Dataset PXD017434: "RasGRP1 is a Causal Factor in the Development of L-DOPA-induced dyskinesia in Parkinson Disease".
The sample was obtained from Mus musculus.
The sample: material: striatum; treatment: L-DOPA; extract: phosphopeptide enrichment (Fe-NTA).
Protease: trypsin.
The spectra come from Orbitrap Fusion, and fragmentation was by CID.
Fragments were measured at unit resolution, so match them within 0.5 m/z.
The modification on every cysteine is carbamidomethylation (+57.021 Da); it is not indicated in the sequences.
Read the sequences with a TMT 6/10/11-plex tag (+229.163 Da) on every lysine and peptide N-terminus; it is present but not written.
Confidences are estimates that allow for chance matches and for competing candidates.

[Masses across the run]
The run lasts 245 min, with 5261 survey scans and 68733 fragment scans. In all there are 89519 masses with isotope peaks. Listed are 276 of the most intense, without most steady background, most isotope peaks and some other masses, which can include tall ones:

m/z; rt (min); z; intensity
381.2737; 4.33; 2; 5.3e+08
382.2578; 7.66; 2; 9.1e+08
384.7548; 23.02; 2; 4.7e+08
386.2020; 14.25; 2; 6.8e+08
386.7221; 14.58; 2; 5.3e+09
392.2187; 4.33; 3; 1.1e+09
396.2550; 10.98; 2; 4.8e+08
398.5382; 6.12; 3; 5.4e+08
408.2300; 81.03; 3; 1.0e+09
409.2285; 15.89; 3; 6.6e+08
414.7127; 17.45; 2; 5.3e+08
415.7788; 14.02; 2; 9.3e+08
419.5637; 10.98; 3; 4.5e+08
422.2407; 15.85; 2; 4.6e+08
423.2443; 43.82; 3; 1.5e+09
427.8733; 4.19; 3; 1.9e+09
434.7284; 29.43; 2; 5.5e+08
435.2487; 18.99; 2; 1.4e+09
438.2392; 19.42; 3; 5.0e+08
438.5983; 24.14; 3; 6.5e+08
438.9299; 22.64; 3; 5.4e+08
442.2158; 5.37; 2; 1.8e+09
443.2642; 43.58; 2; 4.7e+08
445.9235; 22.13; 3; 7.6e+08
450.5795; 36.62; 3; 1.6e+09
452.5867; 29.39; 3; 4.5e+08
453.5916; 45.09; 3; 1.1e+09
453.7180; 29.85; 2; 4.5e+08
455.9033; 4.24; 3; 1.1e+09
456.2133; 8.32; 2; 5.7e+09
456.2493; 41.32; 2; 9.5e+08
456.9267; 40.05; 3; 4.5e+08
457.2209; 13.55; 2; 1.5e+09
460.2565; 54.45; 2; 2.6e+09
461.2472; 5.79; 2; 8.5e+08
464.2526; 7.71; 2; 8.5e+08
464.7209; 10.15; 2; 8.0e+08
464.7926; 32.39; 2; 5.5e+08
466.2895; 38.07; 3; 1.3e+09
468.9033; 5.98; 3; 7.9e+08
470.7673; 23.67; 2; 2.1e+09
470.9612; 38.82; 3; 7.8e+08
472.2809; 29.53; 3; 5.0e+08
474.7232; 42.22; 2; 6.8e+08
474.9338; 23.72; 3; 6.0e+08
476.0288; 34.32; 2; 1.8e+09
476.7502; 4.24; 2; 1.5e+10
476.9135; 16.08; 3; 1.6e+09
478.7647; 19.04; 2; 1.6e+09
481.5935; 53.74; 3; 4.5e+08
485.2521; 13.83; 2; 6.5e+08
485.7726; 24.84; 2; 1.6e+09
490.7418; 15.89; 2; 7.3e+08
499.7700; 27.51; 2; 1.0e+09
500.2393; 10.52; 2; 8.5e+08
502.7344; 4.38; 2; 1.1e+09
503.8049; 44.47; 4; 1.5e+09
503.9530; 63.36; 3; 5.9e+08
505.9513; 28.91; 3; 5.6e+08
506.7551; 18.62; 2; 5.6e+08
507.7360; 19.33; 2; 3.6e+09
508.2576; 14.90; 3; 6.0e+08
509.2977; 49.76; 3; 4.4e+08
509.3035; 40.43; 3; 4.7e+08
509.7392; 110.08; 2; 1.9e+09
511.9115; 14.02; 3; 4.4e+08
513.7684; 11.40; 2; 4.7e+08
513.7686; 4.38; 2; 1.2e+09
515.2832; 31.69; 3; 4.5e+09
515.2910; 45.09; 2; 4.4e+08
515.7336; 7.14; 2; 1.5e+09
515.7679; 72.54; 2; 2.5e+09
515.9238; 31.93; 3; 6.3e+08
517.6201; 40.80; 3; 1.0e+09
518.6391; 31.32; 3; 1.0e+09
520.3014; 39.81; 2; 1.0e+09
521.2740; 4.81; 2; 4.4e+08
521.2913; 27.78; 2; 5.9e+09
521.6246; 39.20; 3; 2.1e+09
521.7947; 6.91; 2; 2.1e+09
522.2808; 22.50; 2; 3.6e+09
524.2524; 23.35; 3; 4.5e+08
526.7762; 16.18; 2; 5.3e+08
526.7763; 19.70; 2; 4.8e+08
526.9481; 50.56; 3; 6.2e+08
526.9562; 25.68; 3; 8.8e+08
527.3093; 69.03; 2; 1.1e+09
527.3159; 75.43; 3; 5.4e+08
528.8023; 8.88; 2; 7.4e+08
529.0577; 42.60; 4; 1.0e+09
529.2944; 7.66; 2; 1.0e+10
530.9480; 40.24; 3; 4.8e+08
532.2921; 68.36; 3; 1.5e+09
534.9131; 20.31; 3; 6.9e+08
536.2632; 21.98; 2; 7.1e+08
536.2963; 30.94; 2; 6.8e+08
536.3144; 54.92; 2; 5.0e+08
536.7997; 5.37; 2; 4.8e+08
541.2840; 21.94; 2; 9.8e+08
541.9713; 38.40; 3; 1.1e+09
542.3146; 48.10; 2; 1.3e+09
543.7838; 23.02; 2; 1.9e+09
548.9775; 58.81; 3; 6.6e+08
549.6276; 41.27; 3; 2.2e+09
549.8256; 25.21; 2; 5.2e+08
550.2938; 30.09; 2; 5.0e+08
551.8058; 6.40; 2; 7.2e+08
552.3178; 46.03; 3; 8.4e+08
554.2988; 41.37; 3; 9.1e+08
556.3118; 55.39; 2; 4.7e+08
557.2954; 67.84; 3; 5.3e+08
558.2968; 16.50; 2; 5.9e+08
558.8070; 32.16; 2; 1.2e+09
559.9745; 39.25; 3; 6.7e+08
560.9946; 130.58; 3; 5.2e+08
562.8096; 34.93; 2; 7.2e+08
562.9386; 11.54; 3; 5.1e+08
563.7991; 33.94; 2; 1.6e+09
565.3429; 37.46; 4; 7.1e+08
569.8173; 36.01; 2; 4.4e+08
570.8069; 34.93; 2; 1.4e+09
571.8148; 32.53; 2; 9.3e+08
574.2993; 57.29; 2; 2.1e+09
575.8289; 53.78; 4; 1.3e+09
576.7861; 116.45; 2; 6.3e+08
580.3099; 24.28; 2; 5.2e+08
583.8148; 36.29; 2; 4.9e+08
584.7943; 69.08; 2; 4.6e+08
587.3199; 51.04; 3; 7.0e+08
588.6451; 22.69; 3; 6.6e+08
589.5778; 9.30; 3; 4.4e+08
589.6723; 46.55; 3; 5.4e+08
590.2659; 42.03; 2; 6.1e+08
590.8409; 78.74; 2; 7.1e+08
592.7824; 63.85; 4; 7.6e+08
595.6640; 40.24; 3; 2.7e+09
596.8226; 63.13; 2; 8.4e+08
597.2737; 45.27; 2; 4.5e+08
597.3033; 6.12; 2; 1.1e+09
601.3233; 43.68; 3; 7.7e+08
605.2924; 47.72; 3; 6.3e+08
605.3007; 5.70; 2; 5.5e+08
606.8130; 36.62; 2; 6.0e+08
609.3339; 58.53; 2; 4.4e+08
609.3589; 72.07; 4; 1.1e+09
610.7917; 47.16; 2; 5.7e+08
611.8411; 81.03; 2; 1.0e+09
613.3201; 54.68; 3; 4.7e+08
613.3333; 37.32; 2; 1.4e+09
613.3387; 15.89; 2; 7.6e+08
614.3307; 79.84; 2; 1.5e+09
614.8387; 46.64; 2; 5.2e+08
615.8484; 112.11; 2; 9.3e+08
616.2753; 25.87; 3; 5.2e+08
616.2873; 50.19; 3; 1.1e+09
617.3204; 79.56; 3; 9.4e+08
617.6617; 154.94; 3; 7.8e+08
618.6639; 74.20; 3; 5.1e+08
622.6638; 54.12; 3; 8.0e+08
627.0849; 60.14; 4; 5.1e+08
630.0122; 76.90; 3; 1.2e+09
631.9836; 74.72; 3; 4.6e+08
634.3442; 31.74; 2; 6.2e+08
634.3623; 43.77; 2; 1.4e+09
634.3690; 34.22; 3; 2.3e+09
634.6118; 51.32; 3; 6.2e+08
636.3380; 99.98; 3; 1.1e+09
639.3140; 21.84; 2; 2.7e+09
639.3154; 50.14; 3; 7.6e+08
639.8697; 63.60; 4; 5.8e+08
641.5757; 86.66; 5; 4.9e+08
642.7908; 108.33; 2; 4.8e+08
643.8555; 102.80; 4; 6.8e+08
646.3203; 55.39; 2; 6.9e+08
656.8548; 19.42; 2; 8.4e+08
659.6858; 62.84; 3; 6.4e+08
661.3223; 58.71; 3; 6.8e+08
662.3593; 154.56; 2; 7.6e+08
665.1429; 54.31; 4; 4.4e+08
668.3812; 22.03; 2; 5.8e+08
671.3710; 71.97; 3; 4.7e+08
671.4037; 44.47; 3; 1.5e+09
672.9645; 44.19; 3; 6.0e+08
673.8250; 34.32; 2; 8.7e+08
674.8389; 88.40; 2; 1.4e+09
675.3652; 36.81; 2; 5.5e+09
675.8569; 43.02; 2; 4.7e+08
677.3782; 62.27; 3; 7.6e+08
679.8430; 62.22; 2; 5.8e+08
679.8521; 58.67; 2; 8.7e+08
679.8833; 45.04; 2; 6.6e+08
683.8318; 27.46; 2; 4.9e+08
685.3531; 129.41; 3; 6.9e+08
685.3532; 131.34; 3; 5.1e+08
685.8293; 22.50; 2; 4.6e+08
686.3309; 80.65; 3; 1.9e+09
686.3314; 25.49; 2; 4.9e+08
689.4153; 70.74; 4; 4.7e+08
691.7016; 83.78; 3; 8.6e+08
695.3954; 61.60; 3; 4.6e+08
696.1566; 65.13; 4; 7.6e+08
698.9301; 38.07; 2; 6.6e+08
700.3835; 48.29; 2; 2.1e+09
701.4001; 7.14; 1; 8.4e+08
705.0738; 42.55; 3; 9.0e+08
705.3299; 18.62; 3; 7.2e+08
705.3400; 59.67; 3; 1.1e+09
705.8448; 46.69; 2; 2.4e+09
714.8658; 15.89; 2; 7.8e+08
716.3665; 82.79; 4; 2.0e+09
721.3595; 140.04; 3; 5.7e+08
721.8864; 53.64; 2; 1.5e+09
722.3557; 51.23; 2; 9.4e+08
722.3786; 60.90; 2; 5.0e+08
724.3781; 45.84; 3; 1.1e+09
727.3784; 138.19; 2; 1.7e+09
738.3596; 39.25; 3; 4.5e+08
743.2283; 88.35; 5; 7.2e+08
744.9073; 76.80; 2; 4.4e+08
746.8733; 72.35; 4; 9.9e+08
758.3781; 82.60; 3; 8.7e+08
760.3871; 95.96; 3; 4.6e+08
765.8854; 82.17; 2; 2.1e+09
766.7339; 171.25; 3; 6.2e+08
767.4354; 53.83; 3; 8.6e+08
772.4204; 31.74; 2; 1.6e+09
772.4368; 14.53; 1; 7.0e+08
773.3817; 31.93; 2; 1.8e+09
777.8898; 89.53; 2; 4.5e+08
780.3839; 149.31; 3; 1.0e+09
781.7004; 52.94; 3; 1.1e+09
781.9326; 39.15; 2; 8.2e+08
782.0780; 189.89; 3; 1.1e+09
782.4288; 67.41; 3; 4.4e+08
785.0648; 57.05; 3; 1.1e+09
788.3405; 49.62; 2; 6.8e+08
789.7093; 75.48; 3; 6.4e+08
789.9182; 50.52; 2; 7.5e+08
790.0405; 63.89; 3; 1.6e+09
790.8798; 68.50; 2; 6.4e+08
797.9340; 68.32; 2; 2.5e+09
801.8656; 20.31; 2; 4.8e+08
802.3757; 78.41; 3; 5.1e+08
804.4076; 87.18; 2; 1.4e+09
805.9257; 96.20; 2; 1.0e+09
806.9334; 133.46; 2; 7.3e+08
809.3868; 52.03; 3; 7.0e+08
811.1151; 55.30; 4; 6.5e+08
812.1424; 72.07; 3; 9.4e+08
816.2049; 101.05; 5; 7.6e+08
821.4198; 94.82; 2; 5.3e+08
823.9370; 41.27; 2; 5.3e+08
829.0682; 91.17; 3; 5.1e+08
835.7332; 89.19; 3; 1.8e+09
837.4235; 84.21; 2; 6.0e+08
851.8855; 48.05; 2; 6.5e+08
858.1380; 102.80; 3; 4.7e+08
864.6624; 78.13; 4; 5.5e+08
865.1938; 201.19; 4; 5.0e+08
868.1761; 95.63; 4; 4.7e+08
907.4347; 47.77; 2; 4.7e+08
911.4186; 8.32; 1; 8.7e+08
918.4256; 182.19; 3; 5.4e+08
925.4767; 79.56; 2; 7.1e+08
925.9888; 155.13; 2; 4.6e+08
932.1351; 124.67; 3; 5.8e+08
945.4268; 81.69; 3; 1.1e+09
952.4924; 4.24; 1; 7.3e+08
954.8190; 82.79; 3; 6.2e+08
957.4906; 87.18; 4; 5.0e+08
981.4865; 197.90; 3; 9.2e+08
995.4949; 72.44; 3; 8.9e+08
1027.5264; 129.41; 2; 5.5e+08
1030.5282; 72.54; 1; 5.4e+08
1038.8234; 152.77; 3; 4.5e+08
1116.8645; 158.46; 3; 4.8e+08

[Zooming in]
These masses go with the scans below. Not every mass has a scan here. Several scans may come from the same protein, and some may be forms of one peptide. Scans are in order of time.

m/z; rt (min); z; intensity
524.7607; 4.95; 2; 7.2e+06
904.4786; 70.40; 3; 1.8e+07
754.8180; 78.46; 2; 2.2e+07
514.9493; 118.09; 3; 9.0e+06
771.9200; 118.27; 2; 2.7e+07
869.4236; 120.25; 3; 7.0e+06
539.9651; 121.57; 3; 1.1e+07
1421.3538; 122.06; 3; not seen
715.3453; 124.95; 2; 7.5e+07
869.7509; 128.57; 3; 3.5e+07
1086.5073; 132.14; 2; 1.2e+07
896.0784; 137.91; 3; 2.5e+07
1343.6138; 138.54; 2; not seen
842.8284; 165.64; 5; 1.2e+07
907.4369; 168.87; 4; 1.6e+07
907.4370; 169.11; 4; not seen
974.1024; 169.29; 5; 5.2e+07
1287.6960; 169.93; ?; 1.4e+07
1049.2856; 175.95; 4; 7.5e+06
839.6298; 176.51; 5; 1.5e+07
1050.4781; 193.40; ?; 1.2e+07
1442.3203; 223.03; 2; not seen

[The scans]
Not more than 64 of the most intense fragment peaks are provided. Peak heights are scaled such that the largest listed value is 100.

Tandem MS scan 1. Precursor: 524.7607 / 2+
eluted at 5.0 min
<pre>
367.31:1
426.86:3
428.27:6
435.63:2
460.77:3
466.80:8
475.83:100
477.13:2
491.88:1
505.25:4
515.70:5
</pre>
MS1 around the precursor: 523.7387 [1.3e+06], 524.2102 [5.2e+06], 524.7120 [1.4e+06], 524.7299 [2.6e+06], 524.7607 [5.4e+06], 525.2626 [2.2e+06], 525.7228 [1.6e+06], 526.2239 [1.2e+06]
Fragment annotation: 428.27 y4, 475.83 prec-H3PO4++
Candidates:
1. HSS[+79.9663]PVGR: very low
2. HS[+79.9663]SPVGR: very low
Localization is not certain.

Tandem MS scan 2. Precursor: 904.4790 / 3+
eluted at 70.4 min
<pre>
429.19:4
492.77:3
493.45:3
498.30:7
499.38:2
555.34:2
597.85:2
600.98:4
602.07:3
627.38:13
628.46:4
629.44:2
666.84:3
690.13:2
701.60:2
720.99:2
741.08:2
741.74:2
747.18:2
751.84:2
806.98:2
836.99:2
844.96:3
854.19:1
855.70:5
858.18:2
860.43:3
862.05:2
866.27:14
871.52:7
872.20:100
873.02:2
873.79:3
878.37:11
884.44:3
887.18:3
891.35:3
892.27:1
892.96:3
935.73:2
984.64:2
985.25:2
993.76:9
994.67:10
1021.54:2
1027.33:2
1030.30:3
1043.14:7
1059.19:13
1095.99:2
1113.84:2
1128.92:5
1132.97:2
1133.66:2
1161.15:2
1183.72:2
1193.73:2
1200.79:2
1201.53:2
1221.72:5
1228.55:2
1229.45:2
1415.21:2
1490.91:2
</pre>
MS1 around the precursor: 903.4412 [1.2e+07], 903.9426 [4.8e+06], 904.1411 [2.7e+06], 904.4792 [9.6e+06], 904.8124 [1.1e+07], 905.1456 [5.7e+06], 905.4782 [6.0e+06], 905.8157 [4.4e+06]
Fragment annotation: 627.38 y4, 984.64 y5 +K, 492.77 y5++, 600.98 y7++ +SE, 1030.30 y17++, 429.19 b2 +QA, 1128.92 y20-H3PO4++, 498.30 b3-H3PO4, 872.20 prec-H3PO4+++, 499.38 b3-H3PO4 isotope, 628.46 y4 isotope
Candidates:
1. QAS[+79.9663]GPSSSGAATTVSEKPGPK: very low
2. QASGPS[+79.9663]SSGAATTVSEKPGPK: very low
3. QASGPSS[+79.9663]SGAATTVSEKPGPK: very low
4. QASGPSSS[+79.9663]GAATTVSEKPGPK: very low
Localization is not certain.

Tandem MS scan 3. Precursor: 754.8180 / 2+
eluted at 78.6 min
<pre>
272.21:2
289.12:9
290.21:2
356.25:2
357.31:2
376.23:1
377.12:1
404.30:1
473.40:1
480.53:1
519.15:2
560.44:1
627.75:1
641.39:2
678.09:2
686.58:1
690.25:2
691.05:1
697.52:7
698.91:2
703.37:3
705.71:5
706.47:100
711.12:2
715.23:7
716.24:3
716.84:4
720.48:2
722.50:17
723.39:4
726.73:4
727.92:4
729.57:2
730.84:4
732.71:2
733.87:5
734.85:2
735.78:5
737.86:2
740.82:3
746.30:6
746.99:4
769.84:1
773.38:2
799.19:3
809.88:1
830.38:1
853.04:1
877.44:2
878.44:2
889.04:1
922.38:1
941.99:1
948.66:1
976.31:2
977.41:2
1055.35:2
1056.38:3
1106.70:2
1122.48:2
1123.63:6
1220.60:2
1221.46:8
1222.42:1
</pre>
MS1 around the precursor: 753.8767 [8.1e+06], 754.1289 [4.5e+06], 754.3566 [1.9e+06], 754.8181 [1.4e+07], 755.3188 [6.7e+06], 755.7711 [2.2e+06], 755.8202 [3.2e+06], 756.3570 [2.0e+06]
Fragment annotation: 289.12 y2 +NR, 356.25 b2-H3PO4, 878.44 b6-H3PO4, 1122.48 b8-H3PO4
Candidates:
1. GS[+79.9663]YMEVEDNR: fairly high

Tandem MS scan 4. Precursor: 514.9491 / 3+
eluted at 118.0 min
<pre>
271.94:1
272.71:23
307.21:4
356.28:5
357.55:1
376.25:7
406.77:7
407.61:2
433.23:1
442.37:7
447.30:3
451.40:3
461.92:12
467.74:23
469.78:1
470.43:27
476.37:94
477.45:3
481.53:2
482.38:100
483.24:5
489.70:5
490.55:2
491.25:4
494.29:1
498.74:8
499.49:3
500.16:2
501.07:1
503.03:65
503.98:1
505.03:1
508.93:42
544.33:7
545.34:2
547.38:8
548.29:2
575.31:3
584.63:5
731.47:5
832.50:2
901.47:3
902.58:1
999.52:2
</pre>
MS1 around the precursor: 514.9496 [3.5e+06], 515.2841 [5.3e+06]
Fragment annotation: 376.25 y1 +K, 447.30 y2 +A, 544.33 y3 +P, 272.71 y3++, 356.28 y4++ +S[+79.9663], 406.77 y5++ +T, 498.74 y7++ +PS, 547.38 b3 +IGF, 731.47 b5 +PS, 832.50 b6 +T, 999.52 b7 +S[+79.9663], 307.21 y4-H3PO4++, 901.47 b7-H3PO4, 451.40 b7-H3PO4++, 491.25 b7-H2O++, 575.31 b9-H2O++, 482.38 prec-H3PO4+++, 508.93 prec-H2O+++, 545.34 y3 isotope, 548.29 b3 isotope, 902.58 b7-H3PO4 isotope
Candidates:
1. IGFPSTS[+79.9663]PAK: high

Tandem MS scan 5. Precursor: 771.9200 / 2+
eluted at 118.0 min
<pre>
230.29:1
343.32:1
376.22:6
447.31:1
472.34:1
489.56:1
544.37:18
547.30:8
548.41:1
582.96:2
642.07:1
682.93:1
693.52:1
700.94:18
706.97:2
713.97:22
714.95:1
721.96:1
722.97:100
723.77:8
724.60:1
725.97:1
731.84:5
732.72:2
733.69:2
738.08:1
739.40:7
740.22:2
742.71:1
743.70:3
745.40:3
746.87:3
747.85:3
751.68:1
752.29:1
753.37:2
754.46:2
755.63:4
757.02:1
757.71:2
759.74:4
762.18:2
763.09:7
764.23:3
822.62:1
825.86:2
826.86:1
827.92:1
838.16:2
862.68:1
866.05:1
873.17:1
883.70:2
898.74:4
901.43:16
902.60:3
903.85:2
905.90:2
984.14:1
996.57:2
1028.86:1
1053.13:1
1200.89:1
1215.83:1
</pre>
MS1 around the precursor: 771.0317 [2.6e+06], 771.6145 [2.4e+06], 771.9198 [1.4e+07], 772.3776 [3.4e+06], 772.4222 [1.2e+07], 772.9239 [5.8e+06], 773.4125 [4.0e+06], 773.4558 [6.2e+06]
The same neutral mass as scan 4, at another charge and at about the same time. Shared peaks include that scan's b3, y1 and y3.
Fragment annotation: 376.22 y1 +K, 544.37 y3 +PA, 996.57 y7, 547.30 b3 +IGF, 898.74 y7-H3PO4, 901.43 b7-H3PO4, 722.97 prec-H3PO4++, 763.09 prec-H2O++, 548.41 b3 isotope, 902.60 b7-H3PO4 isotope
Candidates:
1. IGFPSTS[+79.9663]PAK: fairly high
2. IGFPST[+79.9663]SPAK: very low
3. IGFPS[+79.9663]TSPAK: very low
Localization is not certain.

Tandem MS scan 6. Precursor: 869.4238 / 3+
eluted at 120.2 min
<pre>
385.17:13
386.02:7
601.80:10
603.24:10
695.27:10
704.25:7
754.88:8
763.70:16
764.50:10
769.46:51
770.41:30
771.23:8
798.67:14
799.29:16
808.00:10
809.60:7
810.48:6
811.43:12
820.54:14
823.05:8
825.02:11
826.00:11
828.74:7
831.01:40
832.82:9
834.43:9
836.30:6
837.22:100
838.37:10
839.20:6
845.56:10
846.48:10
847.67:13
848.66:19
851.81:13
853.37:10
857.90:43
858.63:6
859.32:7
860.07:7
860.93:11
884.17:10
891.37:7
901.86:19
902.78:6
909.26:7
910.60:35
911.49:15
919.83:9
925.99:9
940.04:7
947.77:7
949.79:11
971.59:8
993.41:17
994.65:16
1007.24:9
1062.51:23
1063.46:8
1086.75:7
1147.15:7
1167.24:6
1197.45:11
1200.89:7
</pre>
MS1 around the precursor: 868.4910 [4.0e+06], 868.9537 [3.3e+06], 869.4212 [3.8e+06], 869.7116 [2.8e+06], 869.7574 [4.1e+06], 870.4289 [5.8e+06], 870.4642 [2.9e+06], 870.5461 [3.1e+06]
Fragment annotation: 769.46 y7, 385.17 y7++, 971.59 y9 +TT, 993.41 b7, 704.25 b11++, 919.83 b15++, 853.37 y8-NH3, 754.88 y14-H2O++, 1062.51 b8-H2O, 809.60 b13-H2O++, 910.60 b15-H2O++, 837.22 prec-H3PO4+++, 770.41 y7 isotope, 1063.46 b8-H2O isotope
Candidates:
1. DVATS[+79.9663]PISPTENNTTPPDALTR: low
2. DVAT[+79.9663]SPISPTENNTTPPDALTR: very low
Localization is not certain.

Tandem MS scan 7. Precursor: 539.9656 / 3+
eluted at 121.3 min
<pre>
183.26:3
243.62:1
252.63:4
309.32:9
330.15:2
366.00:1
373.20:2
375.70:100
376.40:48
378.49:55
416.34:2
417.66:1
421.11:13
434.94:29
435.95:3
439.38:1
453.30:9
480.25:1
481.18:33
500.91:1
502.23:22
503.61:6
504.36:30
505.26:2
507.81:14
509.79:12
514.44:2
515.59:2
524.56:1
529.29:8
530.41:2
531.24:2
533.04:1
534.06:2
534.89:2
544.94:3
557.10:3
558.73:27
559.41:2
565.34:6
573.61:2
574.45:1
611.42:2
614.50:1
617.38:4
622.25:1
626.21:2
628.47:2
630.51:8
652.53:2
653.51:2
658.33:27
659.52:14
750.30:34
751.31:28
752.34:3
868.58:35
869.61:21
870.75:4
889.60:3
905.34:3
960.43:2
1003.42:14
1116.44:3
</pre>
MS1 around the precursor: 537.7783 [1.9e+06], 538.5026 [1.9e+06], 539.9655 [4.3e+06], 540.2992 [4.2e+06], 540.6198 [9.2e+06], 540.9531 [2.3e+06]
Fragment annotation: 750.30 y6, 375.70 y6++, 960.43 y8 +PL, 481.18 y8++, 529.29 b3 +SVI, 658.33 b4 +E, 378.49 b5++ +P, 868.58 b6 +L, 434.94 b6++, 534.06 prec-H2O+++, 530.41 b3 isotope, 659.52 b4 isotope, 869.61 b6 isotope
Candidates:
1. SVIEPLPVT[+79.9663]PTR: fairly high
2. SVIEPLPVTPT[+79.9663]R: very low
Localization is not certain.

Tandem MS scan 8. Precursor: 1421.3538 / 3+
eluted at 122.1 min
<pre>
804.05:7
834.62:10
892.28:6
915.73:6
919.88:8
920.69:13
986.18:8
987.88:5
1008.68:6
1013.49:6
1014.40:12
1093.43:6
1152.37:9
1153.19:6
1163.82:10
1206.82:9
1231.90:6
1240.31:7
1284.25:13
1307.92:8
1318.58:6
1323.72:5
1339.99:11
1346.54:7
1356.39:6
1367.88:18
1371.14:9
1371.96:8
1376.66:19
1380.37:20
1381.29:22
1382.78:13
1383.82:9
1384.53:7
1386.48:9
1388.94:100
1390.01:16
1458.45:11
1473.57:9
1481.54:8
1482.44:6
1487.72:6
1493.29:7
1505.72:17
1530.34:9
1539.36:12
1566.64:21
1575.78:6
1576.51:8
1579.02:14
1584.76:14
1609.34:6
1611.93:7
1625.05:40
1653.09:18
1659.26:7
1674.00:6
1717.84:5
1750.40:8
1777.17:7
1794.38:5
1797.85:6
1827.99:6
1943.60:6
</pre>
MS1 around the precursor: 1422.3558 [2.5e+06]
Fragment annotation: 1473.57 y11, 834.62 y13++ +PP, 920.69 y15++ +AT, 1014.40 b8, 1493.29 b26++, 1505.72 b13-H3PO4, 1584.76 b29-H3PO4++, 1376.66 y10 or b12-H3PO4, 1388.94 prec-H3PO4+++
Candidates:
1. TVSETPAVPPVS[+79.9663]EDEDDDDDATPPPVIAPRPEHTK: low
2. TVSET[+79.9663]PAVPPVSEDEDDDDDATPPPVIAPRPEHTK: very low
3. TVS[+79.9663]ETPAVPPVSEDEDDDDDATPPPVIAPRPEHTK: very low
4. T[+79.9663]VSETPAVPPVSEDEDDDDDATPPPVIAPRPEHTK: very low
Localization is not certain.

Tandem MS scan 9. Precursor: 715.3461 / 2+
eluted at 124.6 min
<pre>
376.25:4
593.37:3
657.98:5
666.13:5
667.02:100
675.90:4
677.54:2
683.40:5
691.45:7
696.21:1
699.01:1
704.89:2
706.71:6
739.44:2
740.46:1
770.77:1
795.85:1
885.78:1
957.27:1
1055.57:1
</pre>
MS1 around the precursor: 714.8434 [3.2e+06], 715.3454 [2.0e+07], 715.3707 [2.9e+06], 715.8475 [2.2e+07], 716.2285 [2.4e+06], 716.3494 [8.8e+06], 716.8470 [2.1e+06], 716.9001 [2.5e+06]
Fragment annotation: 376.25 y1 +K, 691.45 b3 +YMS[+79.9663], 593.37 b3-H3PO4, 740.46 b4-H3PO4
Candidates:
1. YMS[+79.9663]FTDK: fairly high

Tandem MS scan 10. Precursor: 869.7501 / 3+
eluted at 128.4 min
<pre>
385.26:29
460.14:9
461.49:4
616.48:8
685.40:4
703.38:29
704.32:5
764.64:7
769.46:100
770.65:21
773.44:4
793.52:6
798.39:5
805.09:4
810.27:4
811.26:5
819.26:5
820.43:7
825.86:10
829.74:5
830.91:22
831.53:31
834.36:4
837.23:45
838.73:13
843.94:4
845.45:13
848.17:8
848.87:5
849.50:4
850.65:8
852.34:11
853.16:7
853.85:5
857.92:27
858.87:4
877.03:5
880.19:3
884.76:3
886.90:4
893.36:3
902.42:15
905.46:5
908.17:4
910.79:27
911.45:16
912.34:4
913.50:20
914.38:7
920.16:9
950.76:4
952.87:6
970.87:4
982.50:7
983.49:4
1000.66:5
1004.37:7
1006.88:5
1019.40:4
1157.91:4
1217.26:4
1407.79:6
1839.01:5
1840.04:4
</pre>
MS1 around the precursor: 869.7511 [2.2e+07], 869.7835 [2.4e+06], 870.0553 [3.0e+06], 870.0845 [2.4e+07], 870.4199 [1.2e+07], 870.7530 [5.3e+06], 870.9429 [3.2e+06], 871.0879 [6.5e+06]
Fragment annotation: 460.14 y4, 769.46 y7 +PPD, 385.26 y7++, 848.17 y15++, 952.87 y17++ +PI, 616.48 b4, 703.38 b5 +S, 913.50 b7 +PI, 1000.66 b8 +S, 920.16 b15++, 1217.26 b21++, 838.73 y15-H2O++, 685.40 b5-H2O, 982.50 b8-H2O, 820.43 b14-H3PO4++, 910.79 b15-H2O++, 837.23 prec-H3PO4+++, 704.32 b5 isotope, 770.65 y7 isotope, 914.38 b7 isotope, 983.49 b8-H2O isotope
Candidates:
1. DVATSPISPTEN[+0.9840]NT[+79.9663]TPPDALTR: low
2. DVATSPISPTENN[+0.9840]T[+79.9663]TPPDALTR: very low

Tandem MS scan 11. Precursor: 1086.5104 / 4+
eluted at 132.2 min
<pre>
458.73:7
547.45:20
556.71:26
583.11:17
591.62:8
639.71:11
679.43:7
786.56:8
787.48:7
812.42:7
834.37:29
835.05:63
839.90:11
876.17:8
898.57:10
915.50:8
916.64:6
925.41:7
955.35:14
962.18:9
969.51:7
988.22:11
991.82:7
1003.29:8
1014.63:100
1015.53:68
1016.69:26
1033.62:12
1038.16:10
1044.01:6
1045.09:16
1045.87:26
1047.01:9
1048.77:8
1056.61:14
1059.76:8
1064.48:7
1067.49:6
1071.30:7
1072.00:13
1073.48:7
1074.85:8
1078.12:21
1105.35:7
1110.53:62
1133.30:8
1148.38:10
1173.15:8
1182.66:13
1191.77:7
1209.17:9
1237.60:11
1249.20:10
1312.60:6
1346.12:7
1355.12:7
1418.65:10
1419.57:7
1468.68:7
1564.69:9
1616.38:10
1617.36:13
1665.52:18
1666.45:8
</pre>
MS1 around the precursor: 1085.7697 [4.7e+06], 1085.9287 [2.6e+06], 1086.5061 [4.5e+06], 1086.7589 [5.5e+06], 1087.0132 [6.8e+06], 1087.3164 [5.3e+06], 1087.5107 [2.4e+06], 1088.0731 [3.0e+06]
Fragment annotation: 547.45 y7++, 583.11 y8++ +A, 639.71 y9++ +I, 1133.30 y18++, 1312.60 y21++ +EDD, 1078.12 y26+++, 1110.53 y27+++ +P, 915.50 b7, 1014.63 b8 +V, 1105.35 b19-H3PO4++, 1616.38 y26++ or b28-H2O++, 1015.53 b8 isotope
Candidates:
1. TVSETPAVPPVS[+79.9663]EDEDDDDDAT[+79.9663]PPPVIAPRPEHTK picked at isotope +1: medium

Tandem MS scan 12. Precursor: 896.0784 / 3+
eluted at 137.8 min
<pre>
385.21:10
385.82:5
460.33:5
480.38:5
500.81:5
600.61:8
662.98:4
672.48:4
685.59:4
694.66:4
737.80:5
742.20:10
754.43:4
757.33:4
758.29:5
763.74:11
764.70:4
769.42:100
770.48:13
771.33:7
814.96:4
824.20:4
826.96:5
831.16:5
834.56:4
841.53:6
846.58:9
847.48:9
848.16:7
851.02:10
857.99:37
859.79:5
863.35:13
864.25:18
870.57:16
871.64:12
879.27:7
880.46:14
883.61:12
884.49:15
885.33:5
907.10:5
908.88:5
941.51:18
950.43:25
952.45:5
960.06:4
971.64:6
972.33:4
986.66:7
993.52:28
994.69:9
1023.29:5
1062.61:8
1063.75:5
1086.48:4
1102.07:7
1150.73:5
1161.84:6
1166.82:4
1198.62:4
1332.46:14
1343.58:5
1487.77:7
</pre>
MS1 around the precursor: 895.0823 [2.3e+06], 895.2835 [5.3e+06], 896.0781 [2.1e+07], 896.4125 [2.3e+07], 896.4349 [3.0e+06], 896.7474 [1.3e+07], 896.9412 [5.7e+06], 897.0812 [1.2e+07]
Fragment annotation: 460.33 y4, 672.48 y6 +PD, 769.42 y7 +P, 385.21 y7++, 870.57 y8 +T, 971.64 y9 +T, 600.61 y11++ +NN, 763.74 y14++ +PTE, 952.45 y17++ +PIS[+79.9663], 1086.48 y19++ +TS[+79.9663], 880.46 b6, 993.52 b7 +I, 1487.77 b11, 857.99 b13++ +NN, 1062.61 b8-H3PO4, 950.43 b15-H2O++, 770.48 y7 isotope, 871.64 y8 isotope, 994.69 b7 isotope, 1063.75 b8-H3PO4 isotope
Candidates:
1. DVATS[+79.9663]PIS[+79.9663]PTENNTTPPDALTR: medium
2. DVAT[+79.9663]SPIS[+79.9663]PTENNTTPPDALTR: very low
Localization is not certain.

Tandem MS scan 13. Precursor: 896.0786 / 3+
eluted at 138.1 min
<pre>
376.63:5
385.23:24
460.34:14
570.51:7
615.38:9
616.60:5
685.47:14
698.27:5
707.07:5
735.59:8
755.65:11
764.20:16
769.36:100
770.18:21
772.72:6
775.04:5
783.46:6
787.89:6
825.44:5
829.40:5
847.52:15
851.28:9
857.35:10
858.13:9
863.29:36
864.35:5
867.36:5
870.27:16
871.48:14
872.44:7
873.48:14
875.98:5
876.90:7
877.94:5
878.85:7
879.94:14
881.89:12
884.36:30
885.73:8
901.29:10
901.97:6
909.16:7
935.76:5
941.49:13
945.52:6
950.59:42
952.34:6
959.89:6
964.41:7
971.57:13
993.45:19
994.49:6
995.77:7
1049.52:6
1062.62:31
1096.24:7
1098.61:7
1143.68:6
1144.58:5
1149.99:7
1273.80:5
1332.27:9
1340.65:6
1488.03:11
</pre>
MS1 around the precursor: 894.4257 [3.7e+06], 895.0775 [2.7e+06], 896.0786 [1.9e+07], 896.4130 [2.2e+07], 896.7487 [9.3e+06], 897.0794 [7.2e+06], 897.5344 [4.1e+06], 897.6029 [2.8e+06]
Fragment annotation: 460.34 y4, 769.36 y7 +PPD, 385.23 y7++, 870.27 y8 +T, 971.57 y9 +T, 764.20 y14++, 847.52 y15++ +S[+79.9663], 952.34 y17++ +PI, 783.46 b5, 993.45 b7 +PI, 685.47 b5-H3PO4, 1062.62 b8-H3PO4, 1340.65 b10-H2O, 735.59 b11-H2O++, 950.59 b15-H2O++, 863.29 prec-H3PO4+++, 770.18 y7 isotope, 994.49 b7 isotope
Candidates:
1. DVATS[+79.9663]PIS[+79.9663]PTENNTTPPDALTR: medium
2. DVAT[+79.9663]SPIS[+79.9663]PTENNTTPPDALTR: very low
Localization is not certain.

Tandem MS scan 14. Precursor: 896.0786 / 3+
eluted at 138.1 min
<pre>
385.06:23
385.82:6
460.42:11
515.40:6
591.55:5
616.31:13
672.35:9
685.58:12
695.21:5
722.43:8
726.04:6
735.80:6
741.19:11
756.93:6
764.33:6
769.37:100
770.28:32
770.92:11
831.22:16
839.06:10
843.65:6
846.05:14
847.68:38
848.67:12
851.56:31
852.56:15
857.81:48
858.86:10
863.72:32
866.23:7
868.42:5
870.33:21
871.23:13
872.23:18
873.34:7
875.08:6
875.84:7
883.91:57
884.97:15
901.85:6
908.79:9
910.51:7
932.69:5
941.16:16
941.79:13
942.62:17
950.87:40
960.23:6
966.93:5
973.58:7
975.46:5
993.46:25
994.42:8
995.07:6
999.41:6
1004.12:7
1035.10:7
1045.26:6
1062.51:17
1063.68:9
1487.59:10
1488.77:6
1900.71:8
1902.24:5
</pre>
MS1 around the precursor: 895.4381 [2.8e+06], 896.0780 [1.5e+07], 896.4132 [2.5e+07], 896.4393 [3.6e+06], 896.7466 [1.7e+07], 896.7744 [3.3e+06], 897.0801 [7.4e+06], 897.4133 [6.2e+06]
Fragment annotation: 460.42 y4, 672.35 y6 +PD, 769.37 y7 +P, 385.06 y7++, 870.33 y8 +T, 764.33 y14++, 847.68 y15++ +S[+79.9663], 515.40 b3 +DVA, 616.31 b4 +T, 993.46 b7 +S[+79.9663]PI, 1487.59 b11, 908.79 b14++ +NNT, 975.46 b7-H2O, 1062.51 b8-H3PO4, 695.21 b11-H3PO4++, 1900.71 b15-NH3, 910.51 b15-H3PO4++, 863.72 prec-H3PO4+++, 770.28 y7 isotope, 871.23 y8 isotope, 994.42 b7 isotope, 1063.68 b8-H3PO4 isotope, 1488.77 b11 isotope
Candidates:
1. DVATS[+79.9663]PIS[+79.9663]PTENNTTPPDALTR: medium
2. DVATS[+79.9663]PISPT[+79.9663]ENNTTPPDALTR: very low
Localization is not certain.

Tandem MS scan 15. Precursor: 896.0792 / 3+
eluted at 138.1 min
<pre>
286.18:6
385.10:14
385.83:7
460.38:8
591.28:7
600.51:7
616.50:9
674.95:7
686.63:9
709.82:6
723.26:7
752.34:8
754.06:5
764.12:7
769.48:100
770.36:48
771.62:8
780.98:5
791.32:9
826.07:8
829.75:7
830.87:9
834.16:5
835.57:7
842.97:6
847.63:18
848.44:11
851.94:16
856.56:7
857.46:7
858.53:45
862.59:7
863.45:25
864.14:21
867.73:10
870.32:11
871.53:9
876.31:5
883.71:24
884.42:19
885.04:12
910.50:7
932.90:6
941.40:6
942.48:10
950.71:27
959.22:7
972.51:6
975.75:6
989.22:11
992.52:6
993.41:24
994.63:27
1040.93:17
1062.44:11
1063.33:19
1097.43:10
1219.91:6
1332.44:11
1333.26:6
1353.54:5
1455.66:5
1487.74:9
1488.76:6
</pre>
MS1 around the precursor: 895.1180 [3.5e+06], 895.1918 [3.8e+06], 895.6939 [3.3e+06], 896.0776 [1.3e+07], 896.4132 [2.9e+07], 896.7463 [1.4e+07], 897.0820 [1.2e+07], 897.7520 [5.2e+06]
Fragment annotation: 460.38 y4, 769.48 y7 +PPD, 385.10 y7++, 870.32 y8 +T, 600.51 y11++ +NNT, 764.12 y14++ +PTE, 847.63 y15++ +S[+79.9663], 616.50 b4, 993.41 b7 +S[+79.9663]PI, 1487.74 b11, 858.53 b13++ +NN, 591.28 y11-H2O++, 1062.44 b8-H3PO4, 910.50 b15-H3PO4++, 752.34 b12-H3PO4++ or y7-NH3, 863.45 prec-H3PO4+++, 770.36 y7 isotope, 1488.76 b11 isotope
Candidates:
1. DVATS[+79.9663]PIS[+79.9663]PTENNTTPPDALTR: medium
2. DVATS[+79.9663]PISPT[+79.9663]ENNTTPPDALTR: very low
Localization is not certain.

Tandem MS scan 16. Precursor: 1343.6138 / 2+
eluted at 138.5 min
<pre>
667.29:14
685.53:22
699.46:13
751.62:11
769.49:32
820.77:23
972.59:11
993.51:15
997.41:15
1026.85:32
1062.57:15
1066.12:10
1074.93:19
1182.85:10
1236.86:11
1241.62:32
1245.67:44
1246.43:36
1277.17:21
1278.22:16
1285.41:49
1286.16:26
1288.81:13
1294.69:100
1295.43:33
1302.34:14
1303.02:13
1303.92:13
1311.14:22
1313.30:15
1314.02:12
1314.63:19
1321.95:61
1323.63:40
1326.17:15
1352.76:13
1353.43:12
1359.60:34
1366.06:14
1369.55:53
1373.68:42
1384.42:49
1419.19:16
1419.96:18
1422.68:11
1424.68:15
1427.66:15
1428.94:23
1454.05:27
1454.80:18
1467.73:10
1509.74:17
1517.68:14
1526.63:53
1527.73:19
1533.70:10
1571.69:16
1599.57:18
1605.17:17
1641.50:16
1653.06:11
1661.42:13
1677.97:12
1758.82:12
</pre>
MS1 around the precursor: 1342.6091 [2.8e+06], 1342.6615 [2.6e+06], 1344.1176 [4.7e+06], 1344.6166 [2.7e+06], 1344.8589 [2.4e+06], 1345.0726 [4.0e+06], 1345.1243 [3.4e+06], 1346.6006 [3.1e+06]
Fragment annotation: 769.49 y7, 1526.63 y14, 993.51 b7, 1509.74 y14-NH3, 685.53 b5-H3PO4, 1062.57 b8-H3PO4, 1294.69 prec-H3PO4++, 1527.73 y14 isotope
Candidates:
1. DVATS[+79.9663]PIS[+79.9663]PTENNTTPPDALTR: low
2. DVAT[+79.9663]SPIS[+79.9663]PTENNTTPPDALTR: very low
Localization is not certain.

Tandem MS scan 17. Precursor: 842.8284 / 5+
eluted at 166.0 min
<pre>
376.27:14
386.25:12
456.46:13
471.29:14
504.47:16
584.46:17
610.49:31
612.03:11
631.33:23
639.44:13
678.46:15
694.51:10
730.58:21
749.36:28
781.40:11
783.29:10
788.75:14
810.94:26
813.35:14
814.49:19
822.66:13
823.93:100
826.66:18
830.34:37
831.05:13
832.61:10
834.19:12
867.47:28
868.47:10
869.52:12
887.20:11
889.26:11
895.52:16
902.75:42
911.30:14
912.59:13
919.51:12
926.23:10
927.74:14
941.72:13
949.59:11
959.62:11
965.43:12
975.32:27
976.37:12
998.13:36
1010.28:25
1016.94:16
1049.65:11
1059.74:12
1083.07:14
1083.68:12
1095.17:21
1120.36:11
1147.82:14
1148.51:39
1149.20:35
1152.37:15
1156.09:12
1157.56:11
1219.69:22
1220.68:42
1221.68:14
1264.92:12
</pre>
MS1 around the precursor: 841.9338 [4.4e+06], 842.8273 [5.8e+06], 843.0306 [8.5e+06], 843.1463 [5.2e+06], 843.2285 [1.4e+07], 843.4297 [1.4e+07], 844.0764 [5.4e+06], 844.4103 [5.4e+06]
Fragment annotation: 631.33 y5, 730.58 y6 +V, 867.47 y7 +H, 1219.69 y11, 610.49 y11++, 813.35 b5, 912.59 b6 +V, 998.13 b21+++, 386.25 y3-NH3, 868.47 y7 isotope
Candidates:
1. GSYM[+15.9949]EVEDNRS[+79.9663]QVETEDLILKPGVVHVIDIDR: medium
2. GSYM[+15.9949]EVEDNRSQVET[+79.9663]EDLILKPGVVHVIDIDR: very low
Localization is not certain.

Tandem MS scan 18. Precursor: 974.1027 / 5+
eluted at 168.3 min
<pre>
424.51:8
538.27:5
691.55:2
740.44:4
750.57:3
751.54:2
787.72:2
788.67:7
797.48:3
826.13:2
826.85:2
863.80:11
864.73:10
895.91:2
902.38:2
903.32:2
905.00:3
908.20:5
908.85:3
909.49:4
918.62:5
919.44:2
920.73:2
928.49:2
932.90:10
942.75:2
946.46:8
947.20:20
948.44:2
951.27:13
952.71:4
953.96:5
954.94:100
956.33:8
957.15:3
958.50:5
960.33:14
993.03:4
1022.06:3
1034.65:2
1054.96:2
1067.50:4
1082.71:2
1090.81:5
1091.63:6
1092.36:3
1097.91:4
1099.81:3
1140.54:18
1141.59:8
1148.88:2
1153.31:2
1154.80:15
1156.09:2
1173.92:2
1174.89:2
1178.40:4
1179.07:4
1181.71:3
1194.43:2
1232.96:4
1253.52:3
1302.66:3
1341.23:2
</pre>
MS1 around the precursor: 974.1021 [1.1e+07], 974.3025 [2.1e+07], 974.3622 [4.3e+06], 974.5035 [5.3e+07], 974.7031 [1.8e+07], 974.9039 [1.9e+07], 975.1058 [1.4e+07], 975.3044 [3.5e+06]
Fragment annotation: 946.46 y15++, 1181.71 y17++ +LK, 863.80 y19+++ +LI, 797.48 b5, 1140.54 b8 +VED, 740.44 b11-H3PO4++, 918.62 b14-H3PO4++, 954.94 prec-H3PO4^5, 1141.59 b8 isotope
Candidates:
1. GSYMEVEDNRS[+79.9663]QVETEDLILKPGVVHVIDIDRGEEK: medium
2. GSYMEVEDNRSQVET[+79.9663]EDLILKPGVVHVIDIDRGEEK: very low
Localization is not certain.

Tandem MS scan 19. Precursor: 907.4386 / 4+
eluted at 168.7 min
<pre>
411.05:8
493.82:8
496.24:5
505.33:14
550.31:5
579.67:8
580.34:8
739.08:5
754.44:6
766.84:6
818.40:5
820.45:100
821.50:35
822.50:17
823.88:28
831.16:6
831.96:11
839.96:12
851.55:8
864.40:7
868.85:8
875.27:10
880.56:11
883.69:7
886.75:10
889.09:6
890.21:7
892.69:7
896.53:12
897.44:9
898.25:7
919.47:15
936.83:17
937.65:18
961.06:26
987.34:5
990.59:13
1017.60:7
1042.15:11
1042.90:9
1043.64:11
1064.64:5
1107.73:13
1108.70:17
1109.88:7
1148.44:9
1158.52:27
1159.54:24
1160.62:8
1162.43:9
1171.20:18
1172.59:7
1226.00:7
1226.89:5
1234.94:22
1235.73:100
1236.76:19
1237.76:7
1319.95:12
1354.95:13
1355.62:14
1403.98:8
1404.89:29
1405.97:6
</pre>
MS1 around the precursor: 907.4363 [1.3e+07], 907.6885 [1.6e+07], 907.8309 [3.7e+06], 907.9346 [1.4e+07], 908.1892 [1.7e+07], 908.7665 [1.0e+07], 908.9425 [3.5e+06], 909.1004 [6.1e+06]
Fragment annotation: 505.33 y2 +EK, 820.45 y5 +PSM, 919.47 y6 +V, 990.59 y7 +A, 1158.52 y9 +PA, 896.53 b11++, 961.06 b12++ +E, 1171.20 b15++ +YEQ, 1043.64 y8-H2O, 1355.62 b20-H3PO4++, 1234.94 b16++ or b17-H3PO4++, 1403.98 b21-H3PO4++ or b20++, 821.50 y5 isotope, 1159.54 y9 isotope
Candidates:
1. SKSMTS[+79.9663]ELEEMEYEQQPAAVPSMEK: low
2. SKSMT[+79.9663]SELEEMEYEQQPAAVPSMEK: very low
3. SKS[+79.9663]MTSELEEMEYEQQPAAVPSMEK: very low
4. S[+79.9663]KSMTSELEEMEYEQQPAAVPSMEK: very low
Localization is not certain.

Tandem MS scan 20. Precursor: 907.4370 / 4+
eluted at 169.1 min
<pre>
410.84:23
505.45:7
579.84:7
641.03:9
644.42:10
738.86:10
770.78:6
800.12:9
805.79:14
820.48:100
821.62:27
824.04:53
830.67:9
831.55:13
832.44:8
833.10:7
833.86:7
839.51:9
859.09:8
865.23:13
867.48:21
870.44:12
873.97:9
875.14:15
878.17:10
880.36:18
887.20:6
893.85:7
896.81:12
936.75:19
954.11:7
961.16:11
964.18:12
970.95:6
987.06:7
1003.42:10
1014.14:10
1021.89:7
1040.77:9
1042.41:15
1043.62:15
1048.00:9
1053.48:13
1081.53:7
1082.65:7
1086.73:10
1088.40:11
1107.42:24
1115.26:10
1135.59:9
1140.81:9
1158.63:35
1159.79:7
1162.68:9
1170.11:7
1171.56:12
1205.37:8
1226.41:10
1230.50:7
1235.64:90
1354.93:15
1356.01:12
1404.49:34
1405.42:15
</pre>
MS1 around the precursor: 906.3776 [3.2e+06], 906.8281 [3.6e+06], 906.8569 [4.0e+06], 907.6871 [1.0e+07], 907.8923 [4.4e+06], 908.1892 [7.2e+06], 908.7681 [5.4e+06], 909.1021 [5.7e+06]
Fragment annotation: 505.45 y2 +EK, 820.48 y5 +PSM, 410.84 y5++, 1158.63 y9, 579.84 y9++, 961.16 b12++, 1042.41 b13++ +Y, 1107.42 b14++ +E, 1404.49 b20++, 1043.62 y8-H2O, 821.62 y5 isotope, 1159.79 y9 isotope
Candidates:
1. SKSMTS[+79.9663]ELEEMEYEQQPAAVPSMEK: very low
2. SKSMTSELEEMEY[+79.9663]EQQPAAVPSMEK: very low
3. SKS[+79.9663]MTSELEEMEYEQQPAAVPSMEK: very low
4. SKSMT[+79.9663]SELEEMEYEQQPAAVPSMEK: very low
Localization is not certain.

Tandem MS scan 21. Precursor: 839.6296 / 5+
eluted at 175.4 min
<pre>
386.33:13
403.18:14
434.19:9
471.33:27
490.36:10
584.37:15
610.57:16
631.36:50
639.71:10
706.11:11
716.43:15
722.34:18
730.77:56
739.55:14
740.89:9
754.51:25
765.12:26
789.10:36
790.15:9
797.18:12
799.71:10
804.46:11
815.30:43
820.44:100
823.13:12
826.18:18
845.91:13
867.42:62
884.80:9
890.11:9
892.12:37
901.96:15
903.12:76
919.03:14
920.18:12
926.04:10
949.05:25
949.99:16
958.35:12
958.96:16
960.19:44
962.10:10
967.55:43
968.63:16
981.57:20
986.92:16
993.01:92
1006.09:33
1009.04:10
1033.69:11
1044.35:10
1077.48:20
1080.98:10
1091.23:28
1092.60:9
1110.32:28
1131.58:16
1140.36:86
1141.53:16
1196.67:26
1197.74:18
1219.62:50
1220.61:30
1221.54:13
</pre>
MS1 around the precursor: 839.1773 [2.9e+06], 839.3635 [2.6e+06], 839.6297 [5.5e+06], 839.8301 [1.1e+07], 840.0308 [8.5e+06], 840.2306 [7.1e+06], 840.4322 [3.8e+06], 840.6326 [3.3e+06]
Fragment annotation: 403.18 y3 +IDR, 631.36 y5 +ID, 867.42 y7 +HV, 1219.62 y11, 1080.98 y17++, 903.12 b13++, 967.55 b14++ +E, 1140.36 b17++ +TED, 1196.67 b18++ +L, 804.46 b12-H3PO4++, 1033.69 b16-H3PO4++, 1091.23 b17-H3PO4++, 960.19 b21-H3PO4+++, 789.10 y12++ or b11++, 820.44 prec-H3PO4^5
Candidates:
1. GS[+79.9663]YMEVEDNRSQVETEDLILKPGVVHVIDIDR: very low
2. GSYMEVEDNRS[+79.9663]QVETEDLILKPGVVHVIDIDR: very low
3. GSY[+79.9663]MEVEDNRSQVETEDLILKPGVVHVIDIDR: very low
Localization is not certain.

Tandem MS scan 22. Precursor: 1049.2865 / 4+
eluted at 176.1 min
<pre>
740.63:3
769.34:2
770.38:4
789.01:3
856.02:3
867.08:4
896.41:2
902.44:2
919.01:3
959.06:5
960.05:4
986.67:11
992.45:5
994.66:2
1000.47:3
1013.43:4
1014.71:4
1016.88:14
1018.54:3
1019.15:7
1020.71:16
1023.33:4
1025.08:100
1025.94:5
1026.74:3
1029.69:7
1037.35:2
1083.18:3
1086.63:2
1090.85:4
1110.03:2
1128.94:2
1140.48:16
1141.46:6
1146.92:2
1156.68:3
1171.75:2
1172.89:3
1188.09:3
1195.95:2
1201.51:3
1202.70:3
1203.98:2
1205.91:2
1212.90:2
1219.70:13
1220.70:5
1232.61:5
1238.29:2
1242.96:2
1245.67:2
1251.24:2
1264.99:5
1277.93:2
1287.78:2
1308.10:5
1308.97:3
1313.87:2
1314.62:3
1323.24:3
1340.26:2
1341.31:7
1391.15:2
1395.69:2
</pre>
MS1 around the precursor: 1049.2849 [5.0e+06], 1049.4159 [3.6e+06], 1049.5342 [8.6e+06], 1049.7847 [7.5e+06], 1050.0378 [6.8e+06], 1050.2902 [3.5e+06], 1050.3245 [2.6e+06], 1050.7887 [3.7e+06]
Fragment annotation: 1219.70 y11, 896.41 b6, 1140.48 b8 +ED, 986.67 b21-H2O+++ or y24-H3PO4+++, 1025.08 prec-H3PO4++++, 1141.46 b8 isotope, 1220.70 y11 isotope
Candidates:
1. GSYMEVEDNRS[+79.9663]QVETEDLILKPGVVHVIDIDR: low
2. GSYMEVEDNRSQVET[+79.9663]EDLILKPGVVHVIDIDR: very low
Localization is not certain.

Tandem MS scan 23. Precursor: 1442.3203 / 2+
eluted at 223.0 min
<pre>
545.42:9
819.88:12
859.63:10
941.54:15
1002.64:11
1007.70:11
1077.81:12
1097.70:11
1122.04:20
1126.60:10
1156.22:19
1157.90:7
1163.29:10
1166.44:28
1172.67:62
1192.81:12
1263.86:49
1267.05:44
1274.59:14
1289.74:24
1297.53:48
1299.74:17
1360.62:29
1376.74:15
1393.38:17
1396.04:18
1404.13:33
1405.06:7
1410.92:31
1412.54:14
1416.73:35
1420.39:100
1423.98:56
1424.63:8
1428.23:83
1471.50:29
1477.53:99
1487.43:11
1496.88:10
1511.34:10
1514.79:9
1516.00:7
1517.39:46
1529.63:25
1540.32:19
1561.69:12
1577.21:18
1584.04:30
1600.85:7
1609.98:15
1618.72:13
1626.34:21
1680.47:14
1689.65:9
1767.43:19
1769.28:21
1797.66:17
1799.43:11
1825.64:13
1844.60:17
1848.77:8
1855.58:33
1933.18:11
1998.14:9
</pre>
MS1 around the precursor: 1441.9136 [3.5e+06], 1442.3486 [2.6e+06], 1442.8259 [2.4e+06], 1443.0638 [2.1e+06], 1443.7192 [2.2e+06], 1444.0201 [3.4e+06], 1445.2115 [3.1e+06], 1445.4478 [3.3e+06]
Fragment annotation: none made
Candidates: not identified

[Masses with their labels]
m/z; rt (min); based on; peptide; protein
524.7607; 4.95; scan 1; HSS[+79.9663]PVGR (only a guess); Clip2, if the peptide is right
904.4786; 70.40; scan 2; QAS[+79.9663]GPSSSGAATTVSEKPGPK (only a guess); Clip2, if the peptide is right
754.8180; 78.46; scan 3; GS[+79.9663]YMEVEDNR; Aqp4
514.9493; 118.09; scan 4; IGFPSTS[+79.9663]PAK; Clip2
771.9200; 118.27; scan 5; IGFPSTS[+79.9663]PAK (site uncertain); Clip2
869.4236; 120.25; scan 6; DVATS[+79.9663]PISPTENNTTPPDALTR (only a guess); Pak1, if the peptide is right
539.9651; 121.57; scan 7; SVIEPLPVT[+79.9663]PTR (site uncertain); Pak1
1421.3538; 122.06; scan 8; TVSETPAVPPVS[+79.9663]EDEDDDDDATPPPVIAPRPEHTK (site uncertain); Pak1
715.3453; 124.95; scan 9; YMS[+79.9663]FTDK; Pak1
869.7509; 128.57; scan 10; DVATSPISPTEN[+0.9840]NT[+79.9663]TPPDALTR (only a guess); Pak1, if the peptide is right
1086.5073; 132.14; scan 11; TVSETPAVPPVS[+79.9663]EDEDDDDDAT[+79.9663]PPPVIAPRPEHTK picked at isotope +1 (uncertain); Pak1, if the peptide is right
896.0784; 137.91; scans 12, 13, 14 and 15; DVATS[+79.9663]PIS[+79.9663]PTENNTTPPDALTR (site uncertain); Pak1
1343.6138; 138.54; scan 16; DVATS[+79.9663]PIS[+79.9663]PTENNTTPPDALTR (only a guess); Pak1, if the peptide is right
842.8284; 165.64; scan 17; GSYM[+15.9949]EVEDNRS[+79.9663]QVETEDLILKPGVVHVIDIDR (site uncertain); Aqp4
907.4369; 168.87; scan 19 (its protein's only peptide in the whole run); SKSMTS[+79.9663]ELEEMEYEQQPAAVPSMEK (site uncertain); Shank1 (rests on one peptide)
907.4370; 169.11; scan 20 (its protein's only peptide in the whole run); SKSMTS[+79.9663]ELEEMEYEQQPAAVPSMEK (site uncertain); Shank1 (rests on one peptide)
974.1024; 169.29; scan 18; GSYMEVEDNRS[+79.9663]QVETEDLILKPGVVHVIDIDRGEEK (site uncertain); Aqp4
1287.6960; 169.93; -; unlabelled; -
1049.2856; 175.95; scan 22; GSYMEVEDNRS[+79.9663]QVETEDLILKPGVVHVIDIDR (site uncertain); Aqp4
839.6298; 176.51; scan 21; GS[+79.9663]YMEVEDNRSQVETEDLILKPGVVHVIDIDR (site uncertain); Aqp4
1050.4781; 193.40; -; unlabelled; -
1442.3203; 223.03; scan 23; unlabelled; -

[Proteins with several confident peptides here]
- Scans 3, 17, 18, 21 and 22: 3 peptides of Aquaporin-4 (Aqp4, P55088). These scans cover residues 275-310 of its 323 residues.
- Scans 7, 8, 9, 12, 13 and 14: 4 peptides of non-specific serine/threonine protein kinase (Pak1, G5E884). These scans cover residues 142-148, 163-197 and 203-236 of its 544 residues. Scans 6, 10, 11, 15 and 16 may belong here too.